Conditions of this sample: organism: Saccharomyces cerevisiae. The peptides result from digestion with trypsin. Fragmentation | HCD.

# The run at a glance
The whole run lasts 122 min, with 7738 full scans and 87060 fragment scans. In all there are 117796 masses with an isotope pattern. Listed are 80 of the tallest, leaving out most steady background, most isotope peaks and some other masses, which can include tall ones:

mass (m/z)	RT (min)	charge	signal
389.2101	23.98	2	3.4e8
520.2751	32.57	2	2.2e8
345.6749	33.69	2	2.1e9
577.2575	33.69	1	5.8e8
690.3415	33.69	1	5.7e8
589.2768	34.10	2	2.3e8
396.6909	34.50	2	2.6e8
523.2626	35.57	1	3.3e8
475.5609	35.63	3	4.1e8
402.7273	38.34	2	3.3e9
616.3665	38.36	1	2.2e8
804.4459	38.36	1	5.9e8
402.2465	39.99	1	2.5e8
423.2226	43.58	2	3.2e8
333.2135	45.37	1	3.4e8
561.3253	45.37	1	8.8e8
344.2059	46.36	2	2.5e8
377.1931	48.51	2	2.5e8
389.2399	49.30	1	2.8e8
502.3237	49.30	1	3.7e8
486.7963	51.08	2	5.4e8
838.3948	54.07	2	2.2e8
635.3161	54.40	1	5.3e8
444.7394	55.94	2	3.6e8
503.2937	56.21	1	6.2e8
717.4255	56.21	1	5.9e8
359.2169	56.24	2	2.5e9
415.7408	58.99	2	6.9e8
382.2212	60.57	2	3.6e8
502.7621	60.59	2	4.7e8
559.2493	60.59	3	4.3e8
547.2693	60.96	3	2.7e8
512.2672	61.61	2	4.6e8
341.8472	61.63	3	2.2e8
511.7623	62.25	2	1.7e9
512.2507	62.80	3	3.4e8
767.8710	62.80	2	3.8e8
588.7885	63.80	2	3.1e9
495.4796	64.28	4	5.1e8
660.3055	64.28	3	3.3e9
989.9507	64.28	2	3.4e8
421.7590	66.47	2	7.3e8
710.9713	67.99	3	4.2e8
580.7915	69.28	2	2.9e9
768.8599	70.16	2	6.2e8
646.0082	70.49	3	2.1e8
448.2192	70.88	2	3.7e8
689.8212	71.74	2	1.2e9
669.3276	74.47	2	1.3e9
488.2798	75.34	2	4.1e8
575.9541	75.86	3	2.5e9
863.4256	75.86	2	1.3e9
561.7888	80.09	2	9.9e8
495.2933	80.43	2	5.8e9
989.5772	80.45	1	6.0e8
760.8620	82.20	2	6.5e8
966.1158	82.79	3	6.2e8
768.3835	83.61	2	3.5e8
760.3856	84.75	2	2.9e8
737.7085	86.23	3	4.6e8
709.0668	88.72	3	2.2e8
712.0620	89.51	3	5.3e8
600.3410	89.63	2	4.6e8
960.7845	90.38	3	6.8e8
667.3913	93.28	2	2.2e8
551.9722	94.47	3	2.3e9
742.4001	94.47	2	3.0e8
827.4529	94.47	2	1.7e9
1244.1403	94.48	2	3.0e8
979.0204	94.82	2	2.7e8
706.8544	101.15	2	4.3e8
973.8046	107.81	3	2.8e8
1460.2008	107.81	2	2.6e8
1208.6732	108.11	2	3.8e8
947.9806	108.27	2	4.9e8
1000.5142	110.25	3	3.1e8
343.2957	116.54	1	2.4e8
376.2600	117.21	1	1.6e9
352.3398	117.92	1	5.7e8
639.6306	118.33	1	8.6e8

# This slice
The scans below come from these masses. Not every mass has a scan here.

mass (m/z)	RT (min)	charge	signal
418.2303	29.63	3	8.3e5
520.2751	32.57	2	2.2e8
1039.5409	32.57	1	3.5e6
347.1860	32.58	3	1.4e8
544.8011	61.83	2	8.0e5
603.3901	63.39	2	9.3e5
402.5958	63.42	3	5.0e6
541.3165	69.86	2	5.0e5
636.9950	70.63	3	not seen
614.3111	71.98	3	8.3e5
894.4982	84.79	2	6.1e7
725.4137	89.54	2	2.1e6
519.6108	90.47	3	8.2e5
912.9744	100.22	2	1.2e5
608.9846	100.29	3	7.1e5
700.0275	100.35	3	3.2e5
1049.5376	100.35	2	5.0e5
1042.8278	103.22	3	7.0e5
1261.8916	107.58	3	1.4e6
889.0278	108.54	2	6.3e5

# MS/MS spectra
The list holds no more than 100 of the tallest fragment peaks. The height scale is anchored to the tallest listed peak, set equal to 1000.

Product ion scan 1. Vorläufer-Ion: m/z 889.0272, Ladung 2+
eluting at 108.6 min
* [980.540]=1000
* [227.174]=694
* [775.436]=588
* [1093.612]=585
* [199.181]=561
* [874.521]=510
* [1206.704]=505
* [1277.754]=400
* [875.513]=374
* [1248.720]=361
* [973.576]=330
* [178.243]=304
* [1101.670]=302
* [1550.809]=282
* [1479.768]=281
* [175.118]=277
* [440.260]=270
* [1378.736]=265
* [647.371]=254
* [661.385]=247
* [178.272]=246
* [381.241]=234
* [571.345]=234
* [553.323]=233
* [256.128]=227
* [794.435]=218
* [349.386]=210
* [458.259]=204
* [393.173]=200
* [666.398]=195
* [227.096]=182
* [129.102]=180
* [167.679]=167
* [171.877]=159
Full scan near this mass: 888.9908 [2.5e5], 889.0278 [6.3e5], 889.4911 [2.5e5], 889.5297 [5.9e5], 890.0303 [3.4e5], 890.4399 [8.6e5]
Ions assigned: y6 = 647.371, y7 = 794.435, y9 = 980.540, y10 = 1093.612, y11 = 1206.704, y12 = 1277.754, b2 = 227.174, b6 = 571.345, y1-18 = 129.102, y8-18 = 875.513, a2 = 199.181
Top candidate: LIATTALISVFSTQLAK
Probability correct: 90%
Could also be: none

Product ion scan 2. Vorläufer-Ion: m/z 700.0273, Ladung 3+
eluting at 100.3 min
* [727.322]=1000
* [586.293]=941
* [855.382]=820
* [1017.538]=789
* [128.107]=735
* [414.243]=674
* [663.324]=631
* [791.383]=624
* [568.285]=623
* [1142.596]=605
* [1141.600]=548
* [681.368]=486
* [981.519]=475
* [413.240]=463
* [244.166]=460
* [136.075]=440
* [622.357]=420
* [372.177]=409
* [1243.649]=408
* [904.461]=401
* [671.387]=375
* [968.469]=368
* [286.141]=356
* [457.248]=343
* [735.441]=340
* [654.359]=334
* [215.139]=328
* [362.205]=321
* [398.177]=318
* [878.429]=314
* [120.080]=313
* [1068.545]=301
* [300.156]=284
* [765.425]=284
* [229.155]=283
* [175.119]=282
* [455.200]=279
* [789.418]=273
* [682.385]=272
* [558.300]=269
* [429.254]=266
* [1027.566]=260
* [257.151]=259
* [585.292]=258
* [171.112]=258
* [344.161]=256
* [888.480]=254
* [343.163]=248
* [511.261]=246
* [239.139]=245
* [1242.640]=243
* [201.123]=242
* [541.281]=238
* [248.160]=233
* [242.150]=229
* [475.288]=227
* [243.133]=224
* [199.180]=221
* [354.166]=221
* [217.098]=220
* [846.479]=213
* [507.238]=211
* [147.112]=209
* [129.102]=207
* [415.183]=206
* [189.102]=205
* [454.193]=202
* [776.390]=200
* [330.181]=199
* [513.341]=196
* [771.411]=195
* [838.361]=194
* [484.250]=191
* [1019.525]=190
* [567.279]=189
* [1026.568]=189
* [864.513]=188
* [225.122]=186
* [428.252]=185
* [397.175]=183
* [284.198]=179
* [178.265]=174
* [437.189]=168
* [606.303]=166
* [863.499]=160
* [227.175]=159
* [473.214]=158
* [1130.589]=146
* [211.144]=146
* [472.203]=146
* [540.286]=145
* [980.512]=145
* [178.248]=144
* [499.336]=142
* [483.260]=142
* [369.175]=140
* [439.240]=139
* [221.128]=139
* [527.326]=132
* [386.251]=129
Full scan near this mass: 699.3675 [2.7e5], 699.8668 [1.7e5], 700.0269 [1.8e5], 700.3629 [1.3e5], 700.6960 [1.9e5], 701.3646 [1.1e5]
Ions assigned: y1 = 175.119, y4 = 507.238, y6 = 727.322, y7 = 855.382, y8 = 968.469, y9^2 = 541.281, b2 = 227.175, b8 = 789.418, b9 = 888.480, b10 = 1017.538, y5-64 = 606.303, y6-64 = 663.324, y7-64 = 791.383, y7-17 = 838.361, b8-18 = 771.411, a2 = 199.180, imm(Y) = 136.075
Top candidate: LISM[+15.9949]GLSAVEIIQGYNM[+15.9949]AR
Probability correct: 99%
Could also be: none

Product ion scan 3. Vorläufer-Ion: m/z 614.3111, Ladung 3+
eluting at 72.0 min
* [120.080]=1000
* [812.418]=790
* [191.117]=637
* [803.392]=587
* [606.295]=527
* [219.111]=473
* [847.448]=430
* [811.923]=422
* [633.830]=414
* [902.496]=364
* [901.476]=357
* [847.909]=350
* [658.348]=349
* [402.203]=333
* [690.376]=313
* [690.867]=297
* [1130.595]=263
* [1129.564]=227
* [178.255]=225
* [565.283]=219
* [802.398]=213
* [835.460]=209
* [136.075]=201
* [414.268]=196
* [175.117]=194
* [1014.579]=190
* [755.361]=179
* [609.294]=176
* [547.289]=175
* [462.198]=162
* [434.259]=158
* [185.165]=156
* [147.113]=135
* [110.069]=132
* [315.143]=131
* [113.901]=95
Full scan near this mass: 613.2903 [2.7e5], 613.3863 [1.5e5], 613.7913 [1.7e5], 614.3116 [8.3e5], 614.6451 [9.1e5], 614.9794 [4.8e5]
Ions assigned: y1 = 147.113, y4 = 434.259, y6 = 658.348, y9 = 901.476, y11 = 1129.564, y12^2 = 633.830, y13^2 = 690.376, y15^2 = 811.923, b2 = 219.111, b4 = 462.198, b16^2 = 847.909, y15-17^2 = 803.392, b3-18 = 315.143, a2 = 191.117, imm(H) = 110.069, imm(F) = 120.080, y15^2 iso1 = 812.418
Top candidate: FANEIHDIGSVSHSLSK
Probability correct: 99%
Could also be: none

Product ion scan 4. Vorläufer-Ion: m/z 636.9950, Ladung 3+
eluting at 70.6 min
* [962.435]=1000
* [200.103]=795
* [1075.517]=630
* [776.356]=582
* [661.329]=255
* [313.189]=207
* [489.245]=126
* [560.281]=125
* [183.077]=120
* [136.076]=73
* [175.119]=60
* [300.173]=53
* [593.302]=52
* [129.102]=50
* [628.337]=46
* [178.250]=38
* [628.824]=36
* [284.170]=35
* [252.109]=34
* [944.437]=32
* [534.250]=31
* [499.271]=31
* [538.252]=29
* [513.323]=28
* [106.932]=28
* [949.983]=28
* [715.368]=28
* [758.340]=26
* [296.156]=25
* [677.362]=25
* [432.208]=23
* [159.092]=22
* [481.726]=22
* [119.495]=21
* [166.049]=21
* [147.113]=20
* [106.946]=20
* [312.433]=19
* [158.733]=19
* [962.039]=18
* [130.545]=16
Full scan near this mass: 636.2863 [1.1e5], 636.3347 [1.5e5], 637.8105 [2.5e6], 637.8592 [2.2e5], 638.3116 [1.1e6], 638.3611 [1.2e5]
Ions assigned: y1 = 175.119, y4 = 489.245, y5 = 560.281, y6 = 661.329, y7 = 776.356, y8 = 962.435, y8^2 = 481.726, y9 = 1075.517, y7-18 = 758.340, y8-18 = 944.437, b3-18 = 296.156, int. IW = 300.173, imm(W) = 159.092
Top candidate: DVVIKFEIWDTAGQER selected as M+3
Probability correct: 90%
Could also be: none

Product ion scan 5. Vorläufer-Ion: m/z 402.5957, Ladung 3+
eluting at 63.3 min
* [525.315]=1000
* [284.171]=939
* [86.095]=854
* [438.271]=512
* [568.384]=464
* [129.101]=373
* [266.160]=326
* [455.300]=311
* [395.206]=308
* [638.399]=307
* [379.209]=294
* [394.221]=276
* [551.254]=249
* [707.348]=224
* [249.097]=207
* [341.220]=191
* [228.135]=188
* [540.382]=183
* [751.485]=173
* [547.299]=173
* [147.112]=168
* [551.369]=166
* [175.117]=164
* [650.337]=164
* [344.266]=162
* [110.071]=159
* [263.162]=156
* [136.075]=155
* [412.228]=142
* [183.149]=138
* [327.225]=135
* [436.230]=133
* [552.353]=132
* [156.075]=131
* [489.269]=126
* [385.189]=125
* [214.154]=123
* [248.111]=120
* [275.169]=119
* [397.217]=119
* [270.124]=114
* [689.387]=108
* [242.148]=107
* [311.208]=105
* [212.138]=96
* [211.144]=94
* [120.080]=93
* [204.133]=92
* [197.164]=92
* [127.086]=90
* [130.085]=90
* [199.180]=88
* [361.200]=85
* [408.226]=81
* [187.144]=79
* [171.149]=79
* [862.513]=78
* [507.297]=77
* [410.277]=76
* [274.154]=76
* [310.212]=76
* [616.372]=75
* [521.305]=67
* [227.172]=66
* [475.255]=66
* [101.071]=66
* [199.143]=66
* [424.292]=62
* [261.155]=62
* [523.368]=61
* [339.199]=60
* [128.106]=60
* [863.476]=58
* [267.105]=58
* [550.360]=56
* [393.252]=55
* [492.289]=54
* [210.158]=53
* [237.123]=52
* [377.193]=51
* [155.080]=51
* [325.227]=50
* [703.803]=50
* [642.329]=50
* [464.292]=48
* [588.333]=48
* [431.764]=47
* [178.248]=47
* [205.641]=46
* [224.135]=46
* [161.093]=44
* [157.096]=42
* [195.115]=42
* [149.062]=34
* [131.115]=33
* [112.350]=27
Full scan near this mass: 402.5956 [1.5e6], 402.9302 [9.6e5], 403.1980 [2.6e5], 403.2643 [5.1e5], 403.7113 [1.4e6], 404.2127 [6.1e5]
Ions assigned: y1 = 147.112, y2 = 284.171, y3 = 412.228, y4 = 525.315, y4^2 = 263.162, y5 = 638.399, y6 = 751.485, b4 = 455.300, b5 = 568.384, y1-18 = 129.101, y1-17 = 130.085, y2-18 = 266.160, y3-18 = 394.221, y3-17 = 395.206, y7-17 = 862.513, y7-17^2 = 431.764, b2-18 = 210.158, b2-17 = 211.144, b3-17 = 310.212, b4-17 = 438.271, int. VV-28 = 171.149, int. VV = 199.143, int. QL-28 = 214.154, int. VQ = 228.135, int. QL = 242.148, int. VQL = 341.220, int. LQH = 379.209, imm(L/I) = 86.095, imm(Q) = 101.071, imm(H) = 110.071
Top candidate: KVVQLILQHK
Probability correct: 99%
Could also be: none

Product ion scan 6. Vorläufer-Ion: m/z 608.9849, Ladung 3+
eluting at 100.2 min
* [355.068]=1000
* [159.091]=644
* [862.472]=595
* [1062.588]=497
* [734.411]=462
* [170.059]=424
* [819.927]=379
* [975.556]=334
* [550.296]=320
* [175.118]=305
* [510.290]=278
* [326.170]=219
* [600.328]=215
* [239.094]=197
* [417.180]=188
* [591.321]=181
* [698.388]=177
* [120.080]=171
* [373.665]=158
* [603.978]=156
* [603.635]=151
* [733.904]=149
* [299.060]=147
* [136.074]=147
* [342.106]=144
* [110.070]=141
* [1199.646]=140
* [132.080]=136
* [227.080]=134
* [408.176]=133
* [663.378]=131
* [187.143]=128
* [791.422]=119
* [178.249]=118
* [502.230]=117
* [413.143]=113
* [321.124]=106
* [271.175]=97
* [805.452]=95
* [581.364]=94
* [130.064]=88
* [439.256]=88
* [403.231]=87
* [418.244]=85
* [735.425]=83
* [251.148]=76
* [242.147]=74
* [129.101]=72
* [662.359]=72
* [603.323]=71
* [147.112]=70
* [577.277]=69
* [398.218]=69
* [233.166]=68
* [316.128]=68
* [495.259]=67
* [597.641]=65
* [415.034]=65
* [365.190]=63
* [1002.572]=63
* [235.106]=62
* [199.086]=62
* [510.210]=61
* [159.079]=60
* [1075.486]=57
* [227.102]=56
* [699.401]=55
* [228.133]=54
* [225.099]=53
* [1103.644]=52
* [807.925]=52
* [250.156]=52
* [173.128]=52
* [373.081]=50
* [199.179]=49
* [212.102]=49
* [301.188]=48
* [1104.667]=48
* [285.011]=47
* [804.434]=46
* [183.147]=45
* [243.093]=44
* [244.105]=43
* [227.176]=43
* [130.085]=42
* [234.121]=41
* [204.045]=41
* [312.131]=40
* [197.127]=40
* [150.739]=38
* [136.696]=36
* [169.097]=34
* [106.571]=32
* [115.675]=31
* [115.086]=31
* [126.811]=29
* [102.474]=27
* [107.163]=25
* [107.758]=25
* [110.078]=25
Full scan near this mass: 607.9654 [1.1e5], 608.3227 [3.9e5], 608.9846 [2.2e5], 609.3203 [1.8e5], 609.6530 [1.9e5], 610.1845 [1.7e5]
Ions assigned: y1 = 175.118, y3 = 403.231, y4 = 550.296, y5 = 663.378, y6 = 734.411, y7 = 805.452, y8 = 862.472, y9 = 975.556, y10 = 1062.588, y11 = 1199.646, y11^2 = 600.328, y13^2 = 698.388, y14^2 = 733.904, y15^2 = 791.422, y16^2 = 819.927, b2 = 244.105, y11-18^2 = 591.321, int. AP = 169.097, int. PV = 197.127, int. HS = 225.099, int. IGA = 242.147, imm(H) = 110.070, imm(F) = 120.080, imm(W) = 159.091
Top candidate: WGDAPVHSIGAALFLDR
Probability correct: 99%
Could also be: none

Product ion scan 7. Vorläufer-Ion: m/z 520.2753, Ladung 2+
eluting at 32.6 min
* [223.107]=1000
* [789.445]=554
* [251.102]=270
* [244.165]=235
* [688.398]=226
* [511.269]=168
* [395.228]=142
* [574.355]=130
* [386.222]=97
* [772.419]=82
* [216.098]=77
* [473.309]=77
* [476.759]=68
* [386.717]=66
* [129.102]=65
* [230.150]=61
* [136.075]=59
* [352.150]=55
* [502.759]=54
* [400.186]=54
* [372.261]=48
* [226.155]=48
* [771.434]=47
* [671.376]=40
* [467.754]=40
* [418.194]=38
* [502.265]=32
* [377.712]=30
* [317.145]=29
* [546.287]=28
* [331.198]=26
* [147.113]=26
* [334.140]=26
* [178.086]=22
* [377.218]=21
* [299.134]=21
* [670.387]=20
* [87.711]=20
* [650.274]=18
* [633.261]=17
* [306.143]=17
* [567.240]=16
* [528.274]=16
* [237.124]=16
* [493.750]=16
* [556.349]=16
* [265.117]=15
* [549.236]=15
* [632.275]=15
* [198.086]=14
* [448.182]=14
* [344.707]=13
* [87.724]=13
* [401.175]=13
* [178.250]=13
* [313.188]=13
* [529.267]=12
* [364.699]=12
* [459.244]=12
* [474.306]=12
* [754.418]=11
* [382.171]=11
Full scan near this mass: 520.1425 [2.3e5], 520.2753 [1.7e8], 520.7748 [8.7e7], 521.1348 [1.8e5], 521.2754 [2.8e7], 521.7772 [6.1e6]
Ions assigned: y1 = 147.113, y2 = 244.165, y3 = 372.261, y4 = 473.309, y5 = 574.355, y6 = 688.398, y7 = 789.445, y7^2 = 395.228, y8^2 = 476.759, b2 = 251.102, b3 = 352.150, b5 = 567.240, y1-18 = 129.102, y2-18 = 226.155, y5-18 = 556.349, y6-18 = 670.387, y6-17 = 671.376, y7-18 = 771.434, y7-17 = 772.419, y7-18^2 = 386.222, y7-17^2 = 386.717, y8-18^2 = 467.754, b3-18 = 334.140, b4-18 = 448.182, b6-18 = 650.274, a2 = 223.107, p-18^2 = 511.269, int. TN-18 = 198.086, int. TN = 216.098, int. TK = 230.150, int. YT-28 = 237.124, int. YT = 265.117, int. TNT-18 = 299.134, int. TTK-18 = 313.188, int. TNT = 317.145, int. TTK = 331.198, int. TNTT = 418.194, imm(Y) = 136.075
Top candidate: SYTNTTKPK
Probability correct: 99%
Could also be: none

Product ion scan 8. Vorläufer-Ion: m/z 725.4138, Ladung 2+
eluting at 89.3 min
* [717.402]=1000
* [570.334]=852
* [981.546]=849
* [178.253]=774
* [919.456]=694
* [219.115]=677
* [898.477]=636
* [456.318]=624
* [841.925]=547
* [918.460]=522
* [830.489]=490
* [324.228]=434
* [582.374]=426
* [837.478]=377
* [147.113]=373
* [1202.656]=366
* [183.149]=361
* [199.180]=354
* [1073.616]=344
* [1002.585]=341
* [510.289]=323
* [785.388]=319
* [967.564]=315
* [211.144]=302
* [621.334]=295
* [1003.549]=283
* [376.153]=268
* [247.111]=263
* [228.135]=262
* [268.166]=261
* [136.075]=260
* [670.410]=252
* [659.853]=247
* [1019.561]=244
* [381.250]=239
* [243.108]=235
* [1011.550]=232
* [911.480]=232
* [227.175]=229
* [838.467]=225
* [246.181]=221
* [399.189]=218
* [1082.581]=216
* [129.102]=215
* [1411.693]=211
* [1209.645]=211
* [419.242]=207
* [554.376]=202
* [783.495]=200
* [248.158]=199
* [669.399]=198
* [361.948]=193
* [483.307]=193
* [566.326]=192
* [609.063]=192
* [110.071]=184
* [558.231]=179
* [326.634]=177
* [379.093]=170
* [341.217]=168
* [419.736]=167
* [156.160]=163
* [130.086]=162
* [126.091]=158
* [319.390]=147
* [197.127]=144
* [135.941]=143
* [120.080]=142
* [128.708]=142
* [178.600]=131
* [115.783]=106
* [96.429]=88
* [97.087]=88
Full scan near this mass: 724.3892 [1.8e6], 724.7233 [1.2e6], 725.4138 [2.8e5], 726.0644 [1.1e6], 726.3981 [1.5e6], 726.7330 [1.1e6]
Ions assigned: y1 = 147.113, y2 = 246.181, y4 = 456.318, y8 = 981.546, b2 = 227.175, b3 = 341.217, b5 = 566.326, y1-18 = 129.102, y1-17 = 130.086, a2 = 199.180
Top candidate: LLNQPNQWPLVK
Probability correct: 90%
Could also be: none
Probably co-isolated: GRGVLVSLNDQISSGYYITK, charge 3, m/z 724.05; its peaks: y2 = 248.158, b6 = 582.374, b7 = 669.399, y8 = 918.460, b10 = 1011.550

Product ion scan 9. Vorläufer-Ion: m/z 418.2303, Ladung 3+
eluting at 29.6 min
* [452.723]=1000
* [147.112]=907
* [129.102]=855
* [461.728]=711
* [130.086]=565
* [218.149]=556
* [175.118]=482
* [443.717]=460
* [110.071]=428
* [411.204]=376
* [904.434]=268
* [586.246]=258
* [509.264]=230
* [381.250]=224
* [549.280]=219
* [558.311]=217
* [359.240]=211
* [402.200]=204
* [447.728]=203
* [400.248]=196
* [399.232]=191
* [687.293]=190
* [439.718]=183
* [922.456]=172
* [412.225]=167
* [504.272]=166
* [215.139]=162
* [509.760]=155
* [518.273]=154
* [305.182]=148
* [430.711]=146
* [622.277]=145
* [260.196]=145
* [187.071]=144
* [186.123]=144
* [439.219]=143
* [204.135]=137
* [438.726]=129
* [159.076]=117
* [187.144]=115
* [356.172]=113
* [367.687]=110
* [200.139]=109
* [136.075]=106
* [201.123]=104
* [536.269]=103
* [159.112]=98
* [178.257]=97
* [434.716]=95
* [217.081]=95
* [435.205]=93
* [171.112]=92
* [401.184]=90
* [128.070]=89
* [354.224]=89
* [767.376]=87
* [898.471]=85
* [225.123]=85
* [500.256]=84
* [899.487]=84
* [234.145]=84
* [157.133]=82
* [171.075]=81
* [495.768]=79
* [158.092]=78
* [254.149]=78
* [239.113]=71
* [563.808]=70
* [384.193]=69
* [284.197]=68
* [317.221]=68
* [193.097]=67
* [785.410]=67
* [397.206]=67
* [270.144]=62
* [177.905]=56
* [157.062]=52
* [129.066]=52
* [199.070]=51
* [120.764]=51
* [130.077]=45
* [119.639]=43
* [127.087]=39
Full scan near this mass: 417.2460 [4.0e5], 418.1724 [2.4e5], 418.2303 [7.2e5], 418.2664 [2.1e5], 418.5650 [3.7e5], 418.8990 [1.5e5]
Ions assigned: y1 = 147.112, y2 = 218.149, y10^2 = 558.311, b2 = 239.113, b6^2 = 367.687, b7^2 = 411.204, b8 = 922.456, b8^2 = 461.728, b9^2 = 518.273, y1-18 = 129.102, y1-17 = 130.086, y2-18 = 200.139, y2-17 = 201.123, b7-18^2 = 402.200, b8-18 = 904.434, b8-18^2 = 452.723, b9-18^2 = 509.264, b9-17^2 = 509.760, p-18^3 = 412.225, int. TL-28 = 187.144, int. TL = 215.139, imm(H) = 110.071
Top candidate: HTRPQNSTLAK
Probability correct: 95%
Could also be: none

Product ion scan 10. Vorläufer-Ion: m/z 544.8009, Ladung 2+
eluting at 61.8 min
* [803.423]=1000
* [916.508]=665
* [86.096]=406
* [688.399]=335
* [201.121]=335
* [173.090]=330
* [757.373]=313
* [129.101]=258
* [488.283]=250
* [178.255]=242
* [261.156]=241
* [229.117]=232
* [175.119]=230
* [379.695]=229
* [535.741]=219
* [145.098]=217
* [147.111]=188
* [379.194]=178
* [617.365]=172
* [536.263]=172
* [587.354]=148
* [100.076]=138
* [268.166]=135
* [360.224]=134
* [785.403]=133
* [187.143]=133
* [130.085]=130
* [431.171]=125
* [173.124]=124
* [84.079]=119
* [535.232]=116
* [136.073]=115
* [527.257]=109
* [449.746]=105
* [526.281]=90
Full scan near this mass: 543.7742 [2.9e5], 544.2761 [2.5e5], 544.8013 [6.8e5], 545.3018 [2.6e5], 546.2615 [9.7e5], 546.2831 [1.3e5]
Ions assigned: y1 = 147.111, y3 = 261.156, y4 = 360.224, y5 = 488.283, y6 = 587.354, y7 = 688.399, y8 = 803.423, y9 = 916.508, b2 = 173.090, y1-18 = 129.101, y1-17 = 130.085, b3-18 = 268.166, a2 = 145.098, int. LD = 229.117, imm(K-17) = 84.079, imm(L/I) = 86.096
Top candidate: ATLDTVQVGGK
Probability correct: 99%
Could also be: none

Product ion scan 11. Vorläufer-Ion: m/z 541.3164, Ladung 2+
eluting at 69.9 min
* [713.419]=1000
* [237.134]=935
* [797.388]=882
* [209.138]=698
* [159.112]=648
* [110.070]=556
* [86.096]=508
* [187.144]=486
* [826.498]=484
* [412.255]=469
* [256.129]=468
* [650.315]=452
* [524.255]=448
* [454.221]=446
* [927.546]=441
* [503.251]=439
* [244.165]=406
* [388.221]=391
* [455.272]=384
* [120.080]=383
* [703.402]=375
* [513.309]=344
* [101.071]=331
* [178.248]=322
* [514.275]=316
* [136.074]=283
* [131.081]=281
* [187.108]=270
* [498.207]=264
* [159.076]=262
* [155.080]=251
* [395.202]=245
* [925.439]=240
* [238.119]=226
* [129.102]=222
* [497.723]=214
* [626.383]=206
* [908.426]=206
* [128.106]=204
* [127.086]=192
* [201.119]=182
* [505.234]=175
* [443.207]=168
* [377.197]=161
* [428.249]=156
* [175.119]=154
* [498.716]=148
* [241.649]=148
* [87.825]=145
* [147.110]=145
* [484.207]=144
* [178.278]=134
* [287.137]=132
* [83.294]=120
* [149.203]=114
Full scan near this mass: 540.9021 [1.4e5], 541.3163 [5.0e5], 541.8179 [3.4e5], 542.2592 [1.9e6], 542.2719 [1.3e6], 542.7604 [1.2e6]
Ions assigned: y1 = 147.110, y2 = 244.165, y4 = 412.255, y5 = 513.309, y6 = 626.383, y7 = 713.419, y8 = 826.498, y9 = 927.546, b2 = 155.080, b3 = 256.129, y1-18 = 129.102, y9-18^2 = 455.272, b3-18 = 238.119, a2 = 127.086, imm(L/I) = 86.096
Top candidate: GPTISLTPAPK
Probability correct: 99%
Could also be: none

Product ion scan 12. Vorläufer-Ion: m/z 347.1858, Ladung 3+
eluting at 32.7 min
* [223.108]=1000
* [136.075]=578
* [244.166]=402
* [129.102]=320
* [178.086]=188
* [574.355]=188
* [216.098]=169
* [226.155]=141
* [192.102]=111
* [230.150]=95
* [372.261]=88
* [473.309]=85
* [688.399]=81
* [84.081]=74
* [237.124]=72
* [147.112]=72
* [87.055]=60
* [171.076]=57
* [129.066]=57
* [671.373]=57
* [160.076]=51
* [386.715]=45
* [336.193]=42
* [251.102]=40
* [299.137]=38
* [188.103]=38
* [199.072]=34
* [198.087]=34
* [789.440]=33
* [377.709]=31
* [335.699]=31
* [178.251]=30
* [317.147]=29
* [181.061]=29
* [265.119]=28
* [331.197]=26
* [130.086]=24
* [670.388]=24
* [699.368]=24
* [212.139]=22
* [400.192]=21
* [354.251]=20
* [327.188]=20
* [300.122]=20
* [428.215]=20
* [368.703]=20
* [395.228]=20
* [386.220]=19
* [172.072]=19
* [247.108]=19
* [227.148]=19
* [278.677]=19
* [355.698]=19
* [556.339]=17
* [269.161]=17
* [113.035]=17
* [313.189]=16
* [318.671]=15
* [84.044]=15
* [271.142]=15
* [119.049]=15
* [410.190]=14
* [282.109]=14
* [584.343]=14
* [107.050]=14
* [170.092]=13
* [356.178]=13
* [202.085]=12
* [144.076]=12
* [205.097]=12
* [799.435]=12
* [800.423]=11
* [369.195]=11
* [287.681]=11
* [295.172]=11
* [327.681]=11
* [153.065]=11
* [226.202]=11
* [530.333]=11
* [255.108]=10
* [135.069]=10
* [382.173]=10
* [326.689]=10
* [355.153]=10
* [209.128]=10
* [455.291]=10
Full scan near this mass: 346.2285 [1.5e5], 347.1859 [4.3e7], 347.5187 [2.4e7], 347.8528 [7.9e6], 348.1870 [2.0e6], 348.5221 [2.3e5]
The same neutral mass as scan 7, in a different charge state and at about the same time. Shared peaks include that scan's y1, y2, y3, y4, y5, y6, y7 and y7^2.
Ions assigned: y1 = 147.112, y2 = 244.166, y3 = 372.261, y4 = 473.309, y5 = 574.355, y5^2 = 287.681, y6 = 688.399, y7 = 789.440, y7^2 = 395.228, b2 = 251.102, y1-18 = 129.102, y1-17 = 130.086, y2-18 = 226.155, y3-18 = 354.251, y5-18 = 556.339, y5-18^2 = 278.677, y6-18 = 670.388, y6-17 = 671.373, y6-18^2 = 335.699, y6-17^2 = 336.193, y7-18^2 = 386.220, y7-17^2 = 386.715, a2 = 223.108, int. TN-28 = 188.103, int. TN-18 = 198.087, int. TK-18 = 212.139, int. TN = 216.098, int. TK = 230.150, int. YT-28 = 237.124, int. YT-18 = 247.108, int. YT = 265.119, int. TNT-18 = 299.137, int. TTK-18 = 313.189, int. TNT = 317.147, int. TTK = 331.197, imm(K-17) = 84.081, imm(N) = 87.055, imm(Y) = 136.075
Top candidate: SYTNTTKPK
Probability correct: 99%
Could also be: none

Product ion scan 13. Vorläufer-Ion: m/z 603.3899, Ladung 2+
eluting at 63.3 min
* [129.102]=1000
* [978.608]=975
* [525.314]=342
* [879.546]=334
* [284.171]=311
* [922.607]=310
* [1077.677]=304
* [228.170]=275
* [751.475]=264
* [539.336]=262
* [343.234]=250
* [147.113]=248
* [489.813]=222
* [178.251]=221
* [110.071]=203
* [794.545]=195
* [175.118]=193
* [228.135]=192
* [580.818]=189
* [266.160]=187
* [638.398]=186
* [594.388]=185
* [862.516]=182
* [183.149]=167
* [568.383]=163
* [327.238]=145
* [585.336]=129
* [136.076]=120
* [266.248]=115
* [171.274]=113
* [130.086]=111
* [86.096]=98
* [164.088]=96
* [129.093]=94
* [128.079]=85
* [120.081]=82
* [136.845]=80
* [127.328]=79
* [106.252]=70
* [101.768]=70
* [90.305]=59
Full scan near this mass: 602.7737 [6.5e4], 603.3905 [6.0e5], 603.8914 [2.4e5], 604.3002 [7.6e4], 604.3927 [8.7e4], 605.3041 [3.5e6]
The same neutral mass as scan 5, in a different charge state and at about the same time. Shared peaks include that scan's b5, y1, y2, y4, y5 and y6.
Ions assigned: y1 = 147.113, y2 = 284.171, y4 = 525.314, y5 = 638.398, y6 = 751.475, y7 = 879.546, y8 = 978.608, y8^2 = 489.813, y9 = 1077.677, y9^2 = 539.336, b2 = 228.170, b3 = 327.238, b5 = 568.383, b7 = 794.545, b8 = 922.607, y1-18 = 129.102, y1-17 = 130.086, y2-18 = 266.160, y7-17 = 862.516, p-18^2 = 594.388, int. VQ = 228.135, imm(L/I) = 86.096, imm(H) = 110.071
Top candidate: KVVQLILQHK
Probability correct: 99%
Could also be: none

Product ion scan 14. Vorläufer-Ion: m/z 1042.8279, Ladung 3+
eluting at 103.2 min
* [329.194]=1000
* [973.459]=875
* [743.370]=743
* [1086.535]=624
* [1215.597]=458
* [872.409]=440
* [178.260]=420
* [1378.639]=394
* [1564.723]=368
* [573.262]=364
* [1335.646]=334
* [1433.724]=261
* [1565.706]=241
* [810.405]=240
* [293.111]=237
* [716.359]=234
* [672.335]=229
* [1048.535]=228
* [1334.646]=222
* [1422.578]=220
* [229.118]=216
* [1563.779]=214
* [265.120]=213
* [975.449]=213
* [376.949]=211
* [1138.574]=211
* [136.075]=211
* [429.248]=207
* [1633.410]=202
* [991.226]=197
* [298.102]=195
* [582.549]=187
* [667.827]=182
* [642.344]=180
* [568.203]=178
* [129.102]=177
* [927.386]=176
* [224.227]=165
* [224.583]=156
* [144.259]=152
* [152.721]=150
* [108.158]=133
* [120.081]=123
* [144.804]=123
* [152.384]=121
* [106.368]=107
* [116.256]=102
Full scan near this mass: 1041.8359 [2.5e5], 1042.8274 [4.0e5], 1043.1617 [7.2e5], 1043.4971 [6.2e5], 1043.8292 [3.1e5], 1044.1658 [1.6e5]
Ions assigned: y3 = 329.194, y5 = 573.262, y6 = 672.335, y7 = 743.370, y8 = 872.409, y9 = 973.459, y10 = 1086.535, y11 = 1215.597, y12 = 1378.639, y14 = 1564.723, b12 = 1334.646, b12^2 = 667.827, b13 = 1433.724, b15^2 = 810.405, int. LD = 229.118, int. TY = 265.120, int. EY = 293.111, imm(Y) = 136.075, b12 iso1 = 1335.646
Top candidate: LGLDETYKGVEEVEGEYELTEAVEDGPR
Probability correct: 90%
Could also be: none

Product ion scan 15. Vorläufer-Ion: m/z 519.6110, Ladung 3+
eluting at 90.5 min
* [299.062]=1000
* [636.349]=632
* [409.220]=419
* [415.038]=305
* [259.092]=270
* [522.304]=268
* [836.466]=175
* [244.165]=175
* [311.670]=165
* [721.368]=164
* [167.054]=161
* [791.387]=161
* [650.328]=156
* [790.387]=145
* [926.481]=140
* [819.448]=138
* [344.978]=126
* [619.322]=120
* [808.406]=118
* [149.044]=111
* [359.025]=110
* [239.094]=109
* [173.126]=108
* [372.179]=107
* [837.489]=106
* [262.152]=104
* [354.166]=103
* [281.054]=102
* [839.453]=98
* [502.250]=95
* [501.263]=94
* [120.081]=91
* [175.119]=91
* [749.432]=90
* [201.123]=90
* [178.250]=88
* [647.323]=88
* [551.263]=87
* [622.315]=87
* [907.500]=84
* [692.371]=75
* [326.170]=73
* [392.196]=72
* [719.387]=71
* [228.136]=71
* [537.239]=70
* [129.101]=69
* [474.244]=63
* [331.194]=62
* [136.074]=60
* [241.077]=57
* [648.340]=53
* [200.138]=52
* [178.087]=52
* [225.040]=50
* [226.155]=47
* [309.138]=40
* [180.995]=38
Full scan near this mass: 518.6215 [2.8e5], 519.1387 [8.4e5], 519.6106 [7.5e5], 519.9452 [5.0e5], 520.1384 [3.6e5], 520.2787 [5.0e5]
Ions assigned: y1 = 175.119, y2 = 262.152, y3 = 409.220, y4 = 522.304, y5 = 636.349, y6 = 749.432, y7 = 836.466, y8 = 907.500, b5 = 537.239, b6 = 650.328, b7 = 721.368, b8 = 808.406, b12^2 = 648.340, y3-17 = 392.196, y5-17 = 619.322, y7-17 = 819.448, b8-18 = 790.387, a2 = 129.101, imm(F) = 120.081
Top candidate: VGHNELASLNLFSR
Probability correct: 99%
Could also be: none

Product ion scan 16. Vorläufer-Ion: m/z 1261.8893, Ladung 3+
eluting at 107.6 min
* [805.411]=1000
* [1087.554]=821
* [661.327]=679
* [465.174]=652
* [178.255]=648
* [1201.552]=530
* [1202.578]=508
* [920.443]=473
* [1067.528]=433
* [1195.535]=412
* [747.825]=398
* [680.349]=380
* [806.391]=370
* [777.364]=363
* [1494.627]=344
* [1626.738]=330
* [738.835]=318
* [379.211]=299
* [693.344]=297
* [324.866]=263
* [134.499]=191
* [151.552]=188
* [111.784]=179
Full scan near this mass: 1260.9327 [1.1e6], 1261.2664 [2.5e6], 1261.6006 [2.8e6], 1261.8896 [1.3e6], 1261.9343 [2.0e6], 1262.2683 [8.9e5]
Ions assigned: no ion series assigned
Top candidate: no peptide assigned

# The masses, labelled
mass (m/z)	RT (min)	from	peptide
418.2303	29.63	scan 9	HTRPQNSTLAK
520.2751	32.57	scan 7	SYTNTTKPK
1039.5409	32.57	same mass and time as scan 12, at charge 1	SYTNTTKPK
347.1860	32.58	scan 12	SYTNTTKPK
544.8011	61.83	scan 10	ATLDTVQVGGK
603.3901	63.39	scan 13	KVVQLILQHK
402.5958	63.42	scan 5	KVVQLILQHK
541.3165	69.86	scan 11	GPTISLTPAPK
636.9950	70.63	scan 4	DVVIKFEIWDTAGQER selected as M+3
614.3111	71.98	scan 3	FANEIHDIGSVSHSLSK
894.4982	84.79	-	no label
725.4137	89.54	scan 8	LLNQPNQWPLVK
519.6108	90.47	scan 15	VGHNELASLNLFSR
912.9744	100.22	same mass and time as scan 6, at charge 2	WGDAPVHSIGAALFLDR
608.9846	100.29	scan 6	WGDAPVHSIGAALFLDR
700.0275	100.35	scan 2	LISM[+15.9949]GLSAVEIIQGYNM[+15.9949]AR
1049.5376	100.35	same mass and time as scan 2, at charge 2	LISM[+15.9949]GLSAVEIIQGYNM[+15.9949]AR
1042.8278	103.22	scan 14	LGLDETYKGVEEVEGEYELTEAVEDGPR
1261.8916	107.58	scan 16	no label
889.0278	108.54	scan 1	LIATTALISVFSTQLAK